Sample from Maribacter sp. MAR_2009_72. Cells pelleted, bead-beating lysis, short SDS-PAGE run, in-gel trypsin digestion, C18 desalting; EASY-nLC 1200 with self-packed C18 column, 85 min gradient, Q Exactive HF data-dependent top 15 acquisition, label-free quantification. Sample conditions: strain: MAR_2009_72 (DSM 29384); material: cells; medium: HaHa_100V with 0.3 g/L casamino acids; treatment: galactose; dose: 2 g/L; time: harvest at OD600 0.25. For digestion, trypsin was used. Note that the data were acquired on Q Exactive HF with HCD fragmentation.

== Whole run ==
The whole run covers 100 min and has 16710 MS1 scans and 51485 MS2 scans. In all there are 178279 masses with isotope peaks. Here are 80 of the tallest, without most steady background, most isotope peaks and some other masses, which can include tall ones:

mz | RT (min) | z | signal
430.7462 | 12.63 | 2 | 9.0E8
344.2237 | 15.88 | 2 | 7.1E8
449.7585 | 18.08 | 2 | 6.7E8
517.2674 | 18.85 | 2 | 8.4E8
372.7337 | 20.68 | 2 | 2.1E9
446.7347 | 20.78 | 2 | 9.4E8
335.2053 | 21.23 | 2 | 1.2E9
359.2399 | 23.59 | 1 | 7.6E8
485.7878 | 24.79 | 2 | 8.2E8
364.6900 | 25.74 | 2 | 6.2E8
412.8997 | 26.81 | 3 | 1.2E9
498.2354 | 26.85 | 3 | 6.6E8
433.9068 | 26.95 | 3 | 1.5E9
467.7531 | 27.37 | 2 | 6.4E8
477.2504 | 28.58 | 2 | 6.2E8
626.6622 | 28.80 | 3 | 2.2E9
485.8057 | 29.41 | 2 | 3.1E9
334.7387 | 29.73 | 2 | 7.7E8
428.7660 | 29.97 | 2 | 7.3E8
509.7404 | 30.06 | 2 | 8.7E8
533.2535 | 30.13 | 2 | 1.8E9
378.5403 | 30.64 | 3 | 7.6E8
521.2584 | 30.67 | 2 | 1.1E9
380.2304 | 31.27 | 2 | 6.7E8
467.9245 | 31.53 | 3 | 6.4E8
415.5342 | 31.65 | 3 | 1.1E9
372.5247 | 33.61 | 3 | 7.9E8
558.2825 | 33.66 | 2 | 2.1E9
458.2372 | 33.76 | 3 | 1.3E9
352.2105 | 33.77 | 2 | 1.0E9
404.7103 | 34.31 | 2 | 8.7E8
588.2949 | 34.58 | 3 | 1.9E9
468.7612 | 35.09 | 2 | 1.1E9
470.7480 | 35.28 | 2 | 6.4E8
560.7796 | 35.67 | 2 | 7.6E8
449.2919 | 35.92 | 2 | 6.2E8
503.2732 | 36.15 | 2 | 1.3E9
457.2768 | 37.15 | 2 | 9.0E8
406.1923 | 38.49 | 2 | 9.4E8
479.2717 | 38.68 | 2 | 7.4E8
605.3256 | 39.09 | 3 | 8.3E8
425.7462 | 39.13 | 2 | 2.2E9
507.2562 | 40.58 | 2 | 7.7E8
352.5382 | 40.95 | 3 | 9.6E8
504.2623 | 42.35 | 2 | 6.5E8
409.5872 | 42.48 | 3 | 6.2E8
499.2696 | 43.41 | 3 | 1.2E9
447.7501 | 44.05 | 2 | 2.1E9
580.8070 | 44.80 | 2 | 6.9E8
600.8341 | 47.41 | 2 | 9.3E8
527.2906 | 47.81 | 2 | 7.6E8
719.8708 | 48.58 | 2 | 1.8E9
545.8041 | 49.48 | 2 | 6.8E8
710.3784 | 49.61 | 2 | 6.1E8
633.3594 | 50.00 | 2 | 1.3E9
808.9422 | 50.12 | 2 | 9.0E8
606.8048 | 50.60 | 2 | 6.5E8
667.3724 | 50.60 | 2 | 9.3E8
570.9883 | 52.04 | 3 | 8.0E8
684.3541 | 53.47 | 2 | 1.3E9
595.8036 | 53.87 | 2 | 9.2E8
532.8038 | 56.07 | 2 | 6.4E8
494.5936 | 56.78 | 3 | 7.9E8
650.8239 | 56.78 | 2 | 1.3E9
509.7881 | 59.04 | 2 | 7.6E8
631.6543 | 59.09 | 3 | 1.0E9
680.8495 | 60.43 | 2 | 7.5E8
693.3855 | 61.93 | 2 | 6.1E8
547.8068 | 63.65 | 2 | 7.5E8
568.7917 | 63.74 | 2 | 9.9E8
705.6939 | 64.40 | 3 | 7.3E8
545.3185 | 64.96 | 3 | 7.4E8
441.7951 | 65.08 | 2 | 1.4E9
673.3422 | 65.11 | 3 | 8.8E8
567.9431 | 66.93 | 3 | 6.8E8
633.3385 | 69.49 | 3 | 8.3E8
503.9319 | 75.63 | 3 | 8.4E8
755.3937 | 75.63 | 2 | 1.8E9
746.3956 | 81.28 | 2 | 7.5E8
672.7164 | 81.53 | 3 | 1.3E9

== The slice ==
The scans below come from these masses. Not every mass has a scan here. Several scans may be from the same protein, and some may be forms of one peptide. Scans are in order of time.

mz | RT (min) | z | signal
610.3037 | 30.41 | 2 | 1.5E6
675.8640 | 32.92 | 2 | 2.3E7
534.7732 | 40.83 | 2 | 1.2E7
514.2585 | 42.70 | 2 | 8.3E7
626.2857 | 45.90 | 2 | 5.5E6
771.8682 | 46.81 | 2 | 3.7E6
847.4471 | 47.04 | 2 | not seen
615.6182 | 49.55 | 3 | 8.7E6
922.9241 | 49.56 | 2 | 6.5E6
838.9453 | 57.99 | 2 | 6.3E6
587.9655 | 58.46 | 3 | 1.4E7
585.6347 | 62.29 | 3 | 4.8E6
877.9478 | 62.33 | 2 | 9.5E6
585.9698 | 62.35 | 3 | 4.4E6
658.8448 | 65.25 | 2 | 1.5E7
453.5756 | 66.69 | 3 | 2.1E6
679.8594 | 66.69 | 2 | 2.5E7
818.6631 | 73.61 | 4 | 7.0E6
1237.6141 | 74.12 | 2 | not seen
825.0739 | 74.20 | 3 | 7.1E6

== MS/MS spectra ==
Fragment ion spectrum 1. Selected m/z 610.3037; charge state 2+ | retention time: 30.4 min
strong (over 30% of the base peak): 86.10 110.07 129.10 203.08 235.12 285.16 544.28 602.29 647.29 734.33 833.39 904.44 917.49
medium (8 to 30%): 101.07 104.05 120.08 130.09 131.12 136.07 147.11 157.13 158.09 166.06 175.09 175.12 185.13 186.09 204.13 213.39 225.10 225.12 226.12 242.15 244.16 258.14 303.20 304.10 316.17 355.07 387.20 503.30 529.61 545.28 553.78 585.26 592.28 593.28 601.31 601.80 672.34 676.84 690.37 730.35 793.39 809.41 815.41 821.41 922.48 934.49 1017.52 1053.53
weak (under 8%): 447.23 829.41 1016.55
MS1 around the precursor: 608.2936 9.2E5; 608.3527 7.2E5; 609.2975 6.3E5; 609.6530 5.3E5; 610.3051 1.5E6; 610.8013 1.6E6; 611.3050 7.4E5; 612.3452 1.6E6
Peak labels:
86.10: L/I immonium
104.05: M immonium
129.10: y_1-H2O
130.09: y_1-NH3
147.11: y_1
175.09: a_2
203.08: b_2
258.14: internal AVS
316.17: b_3
387.20: b_4
647.29: y_6
734.33: y_7
833.39: y_8
904.44: y_9
1017.52: y_10
Leading candidate: MAIAVSPSNSDK (0.99)
From: Sortilin N-terminal domain-containing protein (SAMN05192545_3237, A0ABY0UW91, Maribacter dokdonensis)

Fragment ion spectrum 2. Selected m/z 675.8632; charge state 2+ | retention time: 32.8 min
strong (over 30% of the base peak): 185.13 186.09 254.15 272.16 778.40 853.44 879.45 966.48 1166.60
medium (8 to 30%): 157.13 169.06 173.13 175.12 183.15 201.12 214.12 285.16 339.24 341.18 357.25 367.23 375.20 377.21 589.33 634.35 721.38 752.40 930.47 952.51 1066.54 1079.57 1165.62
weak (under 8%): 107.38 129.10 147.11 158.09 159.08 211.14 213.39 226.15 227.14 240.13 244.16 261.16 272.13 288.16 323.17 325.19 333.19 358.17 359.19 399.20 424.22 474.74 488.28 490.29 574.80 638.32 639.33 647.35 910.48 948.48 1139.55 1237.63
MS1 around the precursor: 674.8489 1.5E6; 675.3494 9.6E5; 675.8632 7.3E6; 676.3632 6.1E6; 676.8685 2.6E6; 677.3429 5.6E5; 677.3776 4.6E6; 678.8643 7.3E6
Peak labels:
157.13: a_2
158.09: y_1-NH3
159.08: internal AS
173.13: internal SL-CO
175.12: y_1
185.13: b_2
201.12: internal SL
244.16: a_3
254.15: b_3-H2O
272.16: b_3
288.16: internal SLS
359.19: internal ASLS
367.23: b_4-H2O
377.21: y_3
474.74: y_10-H2O++
490.29: y_4
574.80: y_12-H2O++
634.35: y_6
721.38: y_7
778.40: y_8
879.45: y_9
948.48: y_10-H2O
966.48: y_10
1079.57: y_11
1166.60: y_12
1237.63: y_13
Leading candidate: IASLSTGSGSITTR (0.99)
From: Sortilin N-terminal domain-containing protein (SAMN05192545_3237, A0ABY0UW91, Maribacter dokdonensis)
Apparently also in the isolation window: GQVNVTYTINNK, charge 2, m/z 675.85; its peaks: y_1 147.11, b_2 186.09, y_2 261.16, b_3 285.16, y_3 375.20, b_4 399.20, y_4 488.28, y_5 589.33, y_7 853.44, y_8 952.51, y_9 1066.54, y_10 1165.62

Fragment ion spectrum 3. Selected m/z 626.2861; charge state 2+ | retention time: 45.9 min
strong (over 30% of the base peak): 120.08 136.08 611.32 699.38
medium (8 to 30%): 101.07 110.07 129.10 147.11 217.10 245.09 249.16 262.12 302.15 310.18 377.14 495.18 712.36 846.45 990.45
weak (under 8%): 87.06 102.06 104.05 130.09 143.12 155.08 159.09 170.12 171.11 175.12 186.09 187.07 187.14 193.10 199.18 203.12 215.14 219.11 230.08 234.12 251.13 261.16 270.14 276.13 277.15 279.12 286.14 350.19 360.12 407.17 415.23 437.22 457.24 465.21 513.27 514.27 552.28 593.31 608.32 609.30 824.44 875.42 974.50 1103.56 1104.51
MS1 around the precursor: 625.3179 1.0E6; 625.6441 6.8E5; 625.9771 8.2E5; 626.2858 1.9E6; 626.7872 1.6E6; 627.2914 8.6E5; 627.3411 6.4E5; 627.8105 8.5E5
Peak labels:
87.06: N immonium
120.08: F immonium
129.10: y_1-H2O
130.09: y_1-NH3
136.08: Y immonium
147.11: y_1
155.08: internal PG
230.08: internal ND
234.12: a_2
245.09: b_2-NH3
262.12: b_2
302.15: internal PGF
310.18: y_2
360.12: b_3-NH3
377.14: b_3
457.24: y_3
465.21: internal PGFY
514.27: y_4
611.32: y_5
712.36: y_6
875.42: y_7
990.45: y_8
Leading candidate: FNDYTPGFYK (0.99)
From: Sortilin N-terminal domain-containing protein (SAMN05192545_3237, A0ABY0UW91, Maribacter dokdonensis)

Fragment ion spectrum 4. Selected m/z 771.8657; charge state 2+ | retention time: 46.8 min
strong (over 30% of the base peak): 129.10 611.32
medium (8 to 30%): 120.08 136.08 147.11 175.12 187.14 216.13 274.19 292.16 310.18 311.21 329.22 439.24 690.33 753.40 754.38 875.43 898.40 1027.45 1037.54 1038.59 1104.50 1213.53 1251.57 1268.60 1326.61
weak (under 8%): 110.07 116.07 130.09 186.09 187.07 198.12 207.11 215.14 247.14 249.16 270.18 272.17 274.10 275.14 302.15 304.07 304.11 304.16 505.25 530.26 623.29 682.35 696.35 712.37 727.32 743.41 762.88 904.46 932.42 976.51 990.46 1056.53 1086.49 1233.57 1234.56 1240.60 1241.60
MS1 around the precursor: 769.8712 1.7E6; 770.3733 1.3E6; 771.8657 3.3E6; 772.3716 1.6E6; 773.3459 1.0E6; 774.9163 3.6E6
Relative to scan 3, this peptide measures about 291.16 Da heavier. Shared peaks include that scan's y_1, y_2, y_5, y_6, y_7 and y_8.
Peak labels:
120.08: F immonium
129.10: y_1-H2O
130.09: y_1-NH3
136.08: Y immonium
147.11: y_1
275.14: b_2-NH3
292.16: b_2
302.15: internal PGF
310.18: y_2
439.24: b_3
611.32: y_5
690.33: y_11++
712.37: y_6
875.43: y_7
932.42: b_7
990.46: y_8
1086.49: b_9
1104.50: y_9
1251.57: y_10
Leading candidate: YKFNDYTPGFYK (0.99)
From: Sortilin N-terminal domain-containing protein (SAMN05192545_3237, A0ABY0UW91, Maribacter dokdonensis)

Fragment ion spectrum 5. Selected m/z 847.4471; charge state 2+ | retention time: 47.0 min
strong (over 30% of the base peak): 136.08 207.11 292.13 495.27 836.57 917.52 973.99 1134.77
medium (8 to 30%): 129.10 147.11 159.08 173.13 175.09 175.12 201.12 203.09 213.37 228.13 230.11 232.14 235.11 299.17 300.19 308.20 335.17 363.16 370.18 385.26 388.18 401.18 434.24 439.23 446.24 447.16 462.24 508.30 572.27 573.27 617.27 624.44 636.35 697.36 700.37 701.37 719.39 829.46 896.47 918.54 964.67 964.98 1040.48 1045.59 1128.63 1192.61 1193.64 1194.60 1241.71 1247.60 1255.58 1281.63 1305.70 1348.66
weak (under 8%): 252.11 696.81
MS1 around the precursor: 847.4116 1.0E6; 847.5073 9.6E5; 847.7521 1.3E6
Peak labels:
136.08: Y immonium
159.08: b_2
175.12: y_1
232.14: y_2
370.18: b_4-H2O
388.18: b_4
462.24: internal QYLG
508.30: y_4
636.35: y_5
829.46: y_7-NH3
917.52: y_8
1045.59: y_9
1128.63: y_10-CH4SO
1192.61: y_10
1241.71: y_11-CH4SO
1305.70: y_11
1348.66: b_12
Leading candidate: SATQIM[Oxidation]QAPIQYLGR as its M+1 isotope (0.99)
From: Sortilin N-terminal domain-containing protein (SAMN05192545_3237, A0ABY0UW91, Maribacter dokdonensis)

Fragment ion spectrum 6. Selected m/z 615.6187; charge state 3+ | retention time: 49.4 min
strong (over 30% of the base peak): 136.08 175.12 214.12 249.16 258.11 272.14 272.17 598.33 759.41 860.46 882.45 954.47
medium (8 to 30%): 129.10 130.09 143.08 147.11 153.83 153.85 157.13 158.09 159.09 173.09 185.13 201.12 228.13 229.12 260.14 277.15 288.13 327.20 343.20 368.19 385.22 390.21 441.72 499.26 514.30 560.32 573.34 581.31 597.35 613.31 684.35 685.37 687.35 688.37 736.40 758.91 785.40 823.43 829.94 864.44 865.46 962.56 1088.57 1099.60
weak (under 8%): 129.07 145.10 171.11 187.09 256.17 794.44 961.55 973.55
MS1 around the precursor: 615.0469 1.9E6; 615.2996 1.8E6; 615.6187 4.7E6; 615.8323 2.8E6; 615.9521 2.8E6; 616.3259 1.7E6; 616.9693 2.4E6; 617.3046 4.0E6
Peak labels:
136.08: Y immonium
158.09: y_1-NH3
159.09: W immonium
175.12: y_1
260.14: a_2
288.13: b_2
441.72: y_7++
613.31: y_4
684.35: y_5
785.40: y_6
864.44: y_7-H2O
882.45: y_7
Leading candidate: TWSTQNNMPTAQFYR (0.90)
From: Sortilin N-terminal domain-containing protein (SAMN05192545_3237, A0ABY0UW91, Maribacter dokdonensis)

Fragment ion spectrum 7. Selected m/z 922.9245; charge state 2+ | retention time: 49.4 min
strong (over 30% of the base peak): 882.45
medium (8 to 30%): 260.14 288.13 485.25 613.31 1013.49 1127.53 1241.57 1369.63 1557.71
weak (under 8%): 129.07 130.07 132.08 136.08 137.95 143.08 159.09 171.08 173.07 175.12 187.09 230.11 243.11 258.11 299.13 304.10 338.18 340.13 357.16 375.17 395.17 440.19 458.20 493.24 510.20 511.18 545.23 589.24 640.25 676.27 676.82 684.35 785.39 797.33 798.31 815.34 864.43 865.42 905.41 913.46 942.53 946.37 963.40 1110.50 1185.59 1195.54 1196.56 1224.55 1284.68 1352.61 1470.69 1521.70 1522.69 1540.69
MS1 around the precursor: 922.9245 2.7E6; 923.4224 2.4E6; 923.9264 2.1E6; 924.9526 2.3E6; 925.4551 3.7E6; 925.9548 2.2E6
Same neutral mass as scan 6, at another charge and at about the same time. Recurring here: scan 6's b_2, y_1, y_4, y_5, y_6 and y_7.
Peak labels:
136.08: Y immonium
159.09: W immonium
175.12: y_1
230.11: internal TQ
243.11: internal QN
260.14: a_2
288.13: b_2
338.18: y_2
357.16: b_3-H2O
375.17: b_3
458.20: b_4-H2O
485.25: y_3
613.31: y_4
684.35: y_5
785.39: y_6
815.34: b_7-NH3
865.42: y_7-NH3
882.45: y_7
946.37: b_8-NH3
963.40: b_8
1013.49: y_8
1110.50: y_9-NH3
1127.53: y_9
1224.55: y_10-NH3
1241.57: y_10
1352.61: y_11-NH3
1369.63: y_11
1470.69: y_12
1540.69: y_13-NH3
1557.71: y_13
Leading candidate: TWSTQNNMPTAQFYR (0.99)
From: Sortilin N-terminal domain-containing protein (SAMN05192545_3237, A0ABY0UW91, Maribacter dokdonensis)

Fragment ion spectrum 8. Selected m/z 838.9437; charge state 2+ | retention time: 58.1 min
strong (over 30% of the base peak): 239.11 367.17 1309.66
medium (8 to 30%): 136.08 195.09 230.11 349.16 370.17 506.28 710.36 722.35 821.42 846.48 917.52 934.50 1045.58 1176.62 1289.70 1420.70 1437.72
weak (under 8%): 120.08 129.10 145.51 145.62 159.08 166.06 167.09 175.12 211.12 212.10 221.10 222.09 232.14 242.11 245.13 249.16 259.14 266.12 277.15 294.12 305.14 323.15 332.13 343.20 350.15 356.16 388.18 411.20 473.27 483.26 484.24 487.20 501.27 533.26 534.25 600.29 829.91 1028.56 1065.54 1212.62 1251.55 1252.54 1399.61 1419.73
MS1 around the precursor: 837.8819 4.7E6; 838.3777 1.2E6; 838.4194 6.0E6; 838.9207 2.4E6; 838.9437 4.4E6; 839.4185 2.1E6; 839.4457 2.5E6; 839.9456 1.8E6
Peak labels:
136.08: Y immonium
159.08: b_2
175.12: y_1
232.14: y_2
242.11: b_3-H2O
343.20: internal TQI
370.17: b_4-H2O
388.18: b_4
473.27: a_5
483.26: b_5-H2O
484.24: b_5-NH3
501.27: b_5
846.48: y_7
917.52: y_8
1028.56: y_9-NH3
1045.58: y_9
1176.62: y_10
1289.70: y_11
Leading candidate: SATQIMQAPIQYLGR (0.99)
From: Sortilin N-terminal domain-containing protein (SAMN05192545_3237, A0ABY0UW91, Maribacter dokdonensis)
Apparently also in the isolation window: THQPFMLVTDMSLR, charge 2, m/z 838.42; its peaks: b_2 239.11, b_3 367.17, y_4 506.28, y_6 722.35, y_7 821.42, y_8 934.50, y_9 1065.54, y_10 1212.62, y_11 1309.66, y_12 1437.72

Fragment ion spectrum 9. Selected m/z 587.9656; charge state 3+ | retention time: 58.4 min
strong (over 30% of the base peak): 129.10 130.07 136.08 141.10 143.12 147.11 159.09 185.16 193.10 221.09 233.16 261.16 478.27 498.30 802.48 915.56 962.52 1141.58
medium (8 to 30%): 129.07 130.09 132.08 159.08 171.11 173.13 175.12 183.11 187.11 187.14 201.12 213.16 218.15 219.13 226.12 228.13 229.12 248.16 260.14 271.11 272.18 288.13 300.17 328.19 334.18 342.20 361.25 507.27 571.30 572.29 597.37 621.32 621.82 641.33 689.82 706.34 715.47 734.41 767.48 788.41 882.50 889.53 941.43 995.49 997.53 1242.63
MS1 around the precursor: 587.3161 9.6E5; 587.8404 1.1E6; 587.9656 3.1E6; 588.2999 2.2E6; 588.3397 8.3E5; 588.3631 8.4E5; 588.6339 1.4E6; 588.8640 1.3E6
Peak labels:
129.10: y_1-H2O
130.09: y_1-NH3
136.08: Y immonium
147.11: y_1
159.09: W immonium
193.10: a_2
221.09: b_2
248.16: y_2
334.18: b_3
361.25: y_3
498.30: y_4
571.30: y_11++
597.37: y_5
621.82: y_12++
706.34: y_13-NH3++
767.48: y_7
997.53: y_9
1141.58: y_11
1242.63: y_12
Leading candidate: GYIWTGSDDGLVHLTK (0.99)
From: Sortilin N-terminal domain-containing protein (SAMN05192545_3237, A0ABY0UW91, Maribacter dokdonensis)

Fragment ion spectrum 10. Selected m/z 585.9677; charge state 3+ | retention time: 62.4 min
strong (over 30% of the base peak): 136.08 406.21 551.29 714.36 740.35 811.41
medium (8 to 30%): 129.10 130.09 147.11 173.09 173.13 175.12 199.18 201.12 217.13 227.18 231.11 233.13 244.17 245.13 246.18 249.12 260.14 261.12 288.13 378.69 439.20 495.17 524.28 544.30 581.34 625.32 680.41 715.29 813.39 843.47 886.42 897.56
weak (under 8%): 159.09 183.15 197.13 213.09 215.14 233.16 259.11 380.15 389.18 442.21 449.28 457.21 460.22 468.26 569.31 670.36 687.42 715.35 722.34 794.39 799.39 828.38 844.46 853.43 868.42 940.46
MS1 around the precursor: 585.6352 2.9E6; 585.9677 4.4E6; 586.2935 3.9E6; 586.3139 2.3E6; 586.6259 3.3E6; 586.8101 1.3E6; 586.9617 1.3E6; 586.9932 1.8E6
Peak labels:
136.08: Y immonium
159.09: W immonium
175.12: y_1
259.11: internal NSG
260.14: a_2
288.13: b_2
389.18: b_3
406.21: y_7++
439.20: internal YGAF
442.21: b_4-H2O
460.22: b_4
551.29: y_5
714.36: y_6
794.39: y_7-NH3
811.41: y_7
813.39: b_8-H2O
Leading candidate: TWTAINSGIPYGAFTR as its M+1 isotope (0.90)
From: Sortilin N-terminal domain-containing protein (SAMN05192545_3237, A0ABY0UW91, Maribacter dokdonensis)

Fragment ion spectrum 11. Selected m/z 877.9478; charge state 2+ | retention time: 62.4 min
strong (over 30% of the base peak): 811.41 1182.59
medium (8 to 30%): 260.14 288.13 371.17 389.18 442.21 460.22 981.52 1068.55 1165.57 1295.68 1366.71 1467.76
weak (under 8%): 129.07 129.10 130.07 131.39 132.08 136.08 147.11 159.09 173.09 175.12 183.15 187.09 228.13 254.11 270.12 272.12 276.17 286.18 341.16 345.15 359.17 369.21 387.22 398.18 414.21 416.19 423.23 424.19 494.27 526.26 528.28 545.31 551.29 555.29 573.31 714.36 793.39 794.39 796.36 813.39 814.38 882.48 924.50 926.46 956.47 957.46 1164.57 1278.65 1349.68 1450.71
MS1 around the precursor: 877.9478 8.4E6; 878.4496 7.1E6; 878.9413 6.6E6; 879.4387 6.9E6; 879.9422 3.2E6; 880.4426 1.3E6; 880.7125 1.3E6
Peak labels:
129.07: internal GA
136.08: Y immonium
159.09: W immonium
173.09: internal TA
175.12: y_1
228.13: internal IN
260.14: a_2
270.12: b_2-H2O
276.17: y_2
286.18: internal TAI
288.13: b_2
341.16: internal WTA-H2O
359.17: internal WTA
371.17: b_3-H2O
389.18: b_3
423.23: y_3
442.21: b_4-H2O
460.22: b_4
494.27: y_4
526.26: y_10-NH3++
545.31: a_5
551.29: y_5
555.29: b_5-H2O
573.31: b_5
714.36: y_6
793.39: y_7-H2O
794.39: y_7-NH3
811.41: y_7
813.39: b_8-H2O
814.38: b_8-NH3
924.50: y_8
926.46: b_9-H2O
981.52: y_9
1068.55: y_10
1164.57: y_11-H2O
1165.57: y_11-NH3
1182.59: y_11
1278.65: y_12-NH3
1295.68: y_12
1349.68: y_13-NH3
1366.71: y_13
1467.76: y_14
Leading candidate: TWTAINSGIPYGAFTR (0.99)
From: Sortilin N-terminal domain-containing protein (SAMN05192545_3237, A0ABY0UW91, Maribacter dokdonensis)

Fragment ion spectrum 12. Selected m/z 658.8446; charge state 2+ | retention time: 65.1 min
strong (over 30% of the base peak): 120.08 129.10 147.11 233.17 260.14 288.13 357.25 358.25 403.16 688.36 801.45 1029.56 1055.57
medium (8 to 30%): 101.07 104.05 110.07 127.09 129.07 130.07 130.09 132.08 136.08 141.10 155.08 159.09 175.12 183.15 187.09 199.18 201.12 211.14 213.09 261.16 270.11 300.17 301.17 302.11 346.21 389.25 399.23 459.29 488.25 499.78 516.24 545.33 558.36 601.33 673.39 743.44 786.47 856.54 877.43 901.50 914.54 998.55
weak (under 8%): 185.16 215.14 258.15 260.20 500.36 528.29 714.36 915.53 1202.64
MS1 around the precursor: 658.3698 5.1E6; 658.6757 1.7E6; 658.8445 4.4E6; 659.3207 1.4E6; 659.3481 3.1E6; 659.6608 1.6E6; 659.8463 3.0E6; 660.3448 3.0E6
Peak labels:
159.09: W immonium
175.12: y_1
260.14: a_2
288.13: b_2
389.25: y_3
403.16: b_3
488.25: a_4
516.24: b_4
601.33: y_5
688.36: y_6
801.45: y_7
914.54: y_8
1029.56: y_9
Leading candidate: TWDIISPDLTR (0.99)
From: Sortilin N-terminal domain-containing protein (SAMN05192545_3237, A0ABY0UW91, Maribacter dokdonensis)

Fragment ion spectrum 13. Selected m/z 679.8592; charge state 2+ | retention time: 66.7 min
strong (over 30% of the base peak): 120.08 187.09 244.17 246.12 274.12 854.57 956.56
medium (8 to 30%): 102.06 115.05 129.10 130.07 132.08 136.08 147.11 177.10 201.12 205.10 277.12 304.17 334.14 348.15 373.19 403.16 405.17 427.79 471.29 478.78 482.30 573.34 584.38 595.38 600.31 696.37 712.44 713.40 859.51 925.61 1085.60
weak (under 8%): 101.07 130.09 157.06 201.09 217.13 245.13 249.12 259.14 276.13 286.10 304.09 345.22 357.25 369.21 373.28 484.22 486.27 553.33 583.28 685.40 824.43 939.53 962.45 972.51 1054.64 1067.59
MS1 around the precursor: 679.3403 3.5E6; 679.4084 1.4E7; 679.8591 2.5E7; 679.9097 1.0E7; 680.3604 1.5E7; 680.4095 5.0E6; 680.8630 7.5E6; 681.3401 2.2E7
Peak labels:
101.07: Q immonium
102.06: E immonium
120.08: F immonium
129.10: y_1-H2O
130.09: y_1-NH3
147.11: y_1
217.13: internal PF-CO
244.17: y_2
245.13: internal PF
246.12: a_2
274.12: b_2
276.13: internal FQ
357.25: y_3
373.19: internal PFQ
403.16: b_3
471.29: y_4
478.78: y_8++
486.27: internal PFQL
584.38: y_5
600.31: internal PFQLN
712.44: y_6
713.40: internal PFQLNL
859.51: y_7
939.53: y_8-NH3
956.56: y_8
1067.59: y_9-H2O
1085.60: y_9
Leading candidate: SWEPFQLNLPK (0.99)
From: Sortilin N-terminal domain-containing protein (SAMN05192545_3237, A0ABY0UW91, Maribacter dokdonensis)
Apparently also in the isolation window: VGFEAPASLIIIK, charge 2, m/z 679.41; its peaks: b_3 304.17, y_3 373.28, y_8 854.57, y_9 925.61

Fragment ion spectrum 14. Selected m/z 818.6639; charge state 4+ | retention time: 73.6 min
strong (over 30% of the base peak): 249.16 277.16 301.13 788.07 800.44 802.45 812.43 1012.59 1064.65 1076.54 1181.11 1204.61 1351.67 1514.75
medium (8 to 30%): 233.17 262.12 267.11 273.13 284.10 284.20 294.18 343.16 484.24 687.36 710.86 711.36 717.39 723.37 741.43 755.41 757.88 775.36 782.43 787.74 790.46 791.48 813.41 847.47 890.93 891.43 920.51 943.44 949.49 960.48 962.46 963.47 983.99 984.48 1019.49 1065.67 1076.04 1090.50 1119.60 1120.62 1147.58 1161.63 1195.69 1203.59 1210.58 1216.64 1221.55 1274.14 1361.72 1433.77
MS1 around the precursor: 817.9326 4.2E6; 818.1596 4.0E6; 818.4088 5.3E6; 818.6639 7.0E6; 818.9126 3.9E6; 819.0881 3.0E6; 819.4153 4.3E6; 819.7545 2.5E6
Peak labels:
249.16: a_2
277.16: b_2
294.18: y_2
755.41: y_6
757.88: y_13++
787.74: y_21+++
788.07: y_21+++ M+1
812.43: y_7
890.93: y_15++
891.43: b_7-H2O
949.49: y_8
983.99: y_17++
1019.49: y_18++
1076.04: y_19++
1076.54: y_19++ M+1
1181.11: y_21++
1216.64: y_22++
1514.75: y_13
Leading candidate: YLFNWNAPIIASVHEPGTFYHGAQYVFK as its M+2 isotope (0.80); or YLFNWN[Deamidated]APIIASVHEPGTFYHGAQYVFK as its M+1 isotope (0.05)
From: Sortilin N-terminal domain-containing protein (SAMN05192545_3237, A0ABY0UW91, Maribacter dokdonensis)

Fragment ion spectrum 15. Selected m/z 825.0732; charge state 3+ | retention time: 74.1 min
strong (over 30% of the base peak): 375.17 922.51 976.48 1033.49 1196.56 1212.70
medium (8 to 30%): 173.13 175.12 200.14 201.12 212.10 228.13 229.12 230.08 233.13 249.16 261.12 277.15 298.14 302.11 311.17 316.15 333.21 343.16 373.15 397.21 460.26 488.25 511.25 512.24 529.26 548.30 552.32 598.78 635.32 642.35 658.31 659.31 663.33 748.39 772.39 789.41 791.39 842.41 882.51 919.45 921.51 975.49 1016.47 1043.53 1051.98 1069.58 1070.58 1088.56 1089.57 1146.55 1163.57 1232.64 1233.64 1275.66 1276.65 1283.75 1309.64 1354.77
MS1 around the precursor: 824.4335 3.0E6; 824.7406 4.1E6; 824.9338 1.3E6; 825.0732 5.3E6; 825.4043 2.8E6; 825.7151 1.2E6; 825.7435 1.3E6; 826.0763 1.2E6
Peak labels:
173.13: a_2
200.14: internal NL-CO
201.12: b_2
228.13: internal NL
230.08: internal DN
233.13: internal PY-CO
249.16: internal IY-CO
261.12: internal PY
277.15: internal IY
333.21: y_3
343.16: internal DNL
375.17: internal PYN
397.21: b_4-H2O
488.25: internal PYNI
511.25: b_5-H2O
512.24: b_5-NH3
529.26: b_5
548.30: y_5
598.78: y_11++
642.35: b_6
663.33: y_6
772.39: b_7-NH3
789.41: b_7
791.39: y_7
842.41: y_15++
919.45: y_8
976.48: y_9
1016.47: y_10-NH3
1033.49: y_10
1146.55: b_10-NH3
1163.57: b_10
1196.56: y_11
1276.65: b_11
1309.64: y_12
Leading candidate: ISVDNLFPYNIYGGQQDNTSVK as its M+1 isotope (0.98)
From: Sortilin N-terminal domain-containing protein (SAMN05192545_3237, A0ABY0UW91, Maribacter dokdonensis)

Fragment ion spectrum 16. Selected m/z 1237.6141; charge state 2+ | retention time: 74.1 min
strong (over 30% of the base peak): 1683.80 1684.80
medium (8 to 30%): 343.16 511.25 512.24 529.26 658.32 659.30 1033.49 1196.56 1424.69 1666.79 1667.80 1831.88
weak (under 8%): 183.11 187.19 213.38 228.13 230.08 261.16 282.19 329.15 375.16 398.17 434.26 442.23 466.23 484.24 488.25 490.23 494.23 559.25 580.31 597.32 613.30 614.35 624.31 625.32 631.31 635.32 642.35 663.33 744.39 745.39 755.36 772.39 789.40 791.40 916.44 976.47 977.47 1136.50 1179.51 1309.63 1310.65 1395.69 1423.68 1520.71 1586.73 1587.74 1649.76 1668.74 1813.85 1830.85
Peak labels:
183.11: b_2-H2O
228.13: internal NL
230.08: internal DN
261.16: internal LF
282.19: b_3-H2O
329.15: internal VDN
343.16: internal DNL
375.16: internal PYN
434.26: y_4
442.23: internal VDNL
488.25: internal PYNI
511.25: b_5-H2O
512.24: b_5-NH3
529.26: b_5
625.32: b_6-NH3
642.35: b_6
663.33: y_6
772.39: b_7-NH3
789.40: b_7
791.40: y_7
976.47: y_9
977.47: y_9 M+1
1033.49: y_10
1179.51: y_11-NH3
1196.56: y_11
1309.63: y_12
1310.65: y_12 M+1
1423.68: y_13
1424.69: y_13 M+1
1586.73: y_14
1666.79: y_15-NH3
1667.80: y_15-NH3 M+1
1683.80: y_15
1684.80: y_15 M+1
1813.85: y_16-NH3
1830.85: y_16
Leading candidate: ISVDNLFPYNIYGGQQDNTSVK as its M+2 isotope (0.99)
From: Sortilin N-terminal domain-containing protein (SAMN05192545_3237, A0ABY0UW91, Maribacter dokdonensis)

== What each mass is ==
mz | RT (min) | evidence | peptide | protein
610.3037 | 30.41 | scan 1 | MAIAVSPSNSDK | Sortilin N-terminal domain-containing protein (A0ABY0UW91)
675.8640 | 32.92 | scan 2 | IASLSTGSGSITTR | Sortilin N-terminal domain-containing protein (A0ABY0UW91)
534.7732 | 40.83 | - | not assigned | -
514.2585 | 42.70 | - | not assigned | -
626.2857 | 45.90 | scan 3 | FNDYTPGFYK | Sortilin N-terminal domain-containing protein (A0ABY0UW91)
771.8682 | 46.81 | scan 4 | YKFNDYTPGFYK | Sortilin N-terminal domain-containing protein (A0ABY0UW91)
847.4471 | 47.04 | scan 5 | SATQIM[Oxidation]QAPIQYLGR as its M+1 isotope | Sortilin N-terminal domain-containing protein (A0ABY0UW91)
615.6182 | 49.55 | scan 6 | TWSTQNNMPTAQFYR | Sortilin N-terminal domain-containing protein (A0ABY0UW91)
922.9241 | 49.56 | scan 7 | TWSTQNNMPTAQFYR | Sortilin N-terminal domain-containing protein (A0ABY0UW91)
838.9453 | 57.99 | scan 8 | SATQIMQAPIQYLGR | Sortilin N-terminal domain-containing protein (A0ABY0UW91)
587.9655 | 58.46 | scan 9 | GYIWTGSDDGLVHLTK | Sortilin N-terminal domain-containing protein (A0ABY0UW91)
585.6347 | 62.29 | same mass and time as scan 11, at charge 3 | TWTAINSGIPYGAFTR | Sortilin N-terminal domain-containing protein (A0ABY0UW91)
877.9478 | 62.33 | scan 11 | TWTAINSGIPYGAFTR | Sortilin N-terminal domain-containing protein (A0ABY0UW91)
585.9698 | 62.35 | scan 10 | TWTAINSGIPYGAFTR as its M+1 isotope | Sortilin N-terminal domain-containing protein (A0ABY0UW91)
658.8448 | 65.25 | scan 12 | TWDIISPDLTR | Sortilin N-terminal domain-containing protein (A0ABY0UW91)
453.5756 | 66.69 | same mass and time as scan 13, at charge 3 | SWEPFQLNLPK | Sortilin N-terminal domain-containing protein (A0ABY0UW91)
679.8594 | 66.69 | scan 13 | SWEPFQLNLPK | Sortilin N-terminal domain-containing protein (A0ABY0UW91)
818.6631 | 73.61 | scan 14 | YLFNWNAPIIASVHEPGTFYHGAQYVFK as its M+2 isotope (uncertain) | Sortilin N-terminal domain-containing protein (A0ABY0UW91)
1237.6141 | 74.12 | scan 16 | ISVDNLFPYNIYGGQQDNTSVK as its M+2 isotope | Sortilin N-terminal domain-containing protein (A0ABY0UW91)
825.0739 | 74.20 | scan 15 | ISVDNLFPYNIYGGQQDNTSVK as its M+1 isotope | Sortilin N-terminal domain-containing protein (A0ABY0UW91)

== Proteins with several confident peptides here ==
- Scans 1, 2, 3, 4, 5, 6, 7, 8, 9, 10, 11, 12, 13, 14, 15 and 16: 12 peptides of Sortilin N-terminal domain-containing protein (SAMN05192545_3237, A0ABY0UW91, Maribacter dokdonensis). These scans cover residues 253-264, 376-426, 467-481, 488-515, 522-532, 569-584, 623-634, 641-656 and 685-695 of its 1041 residues.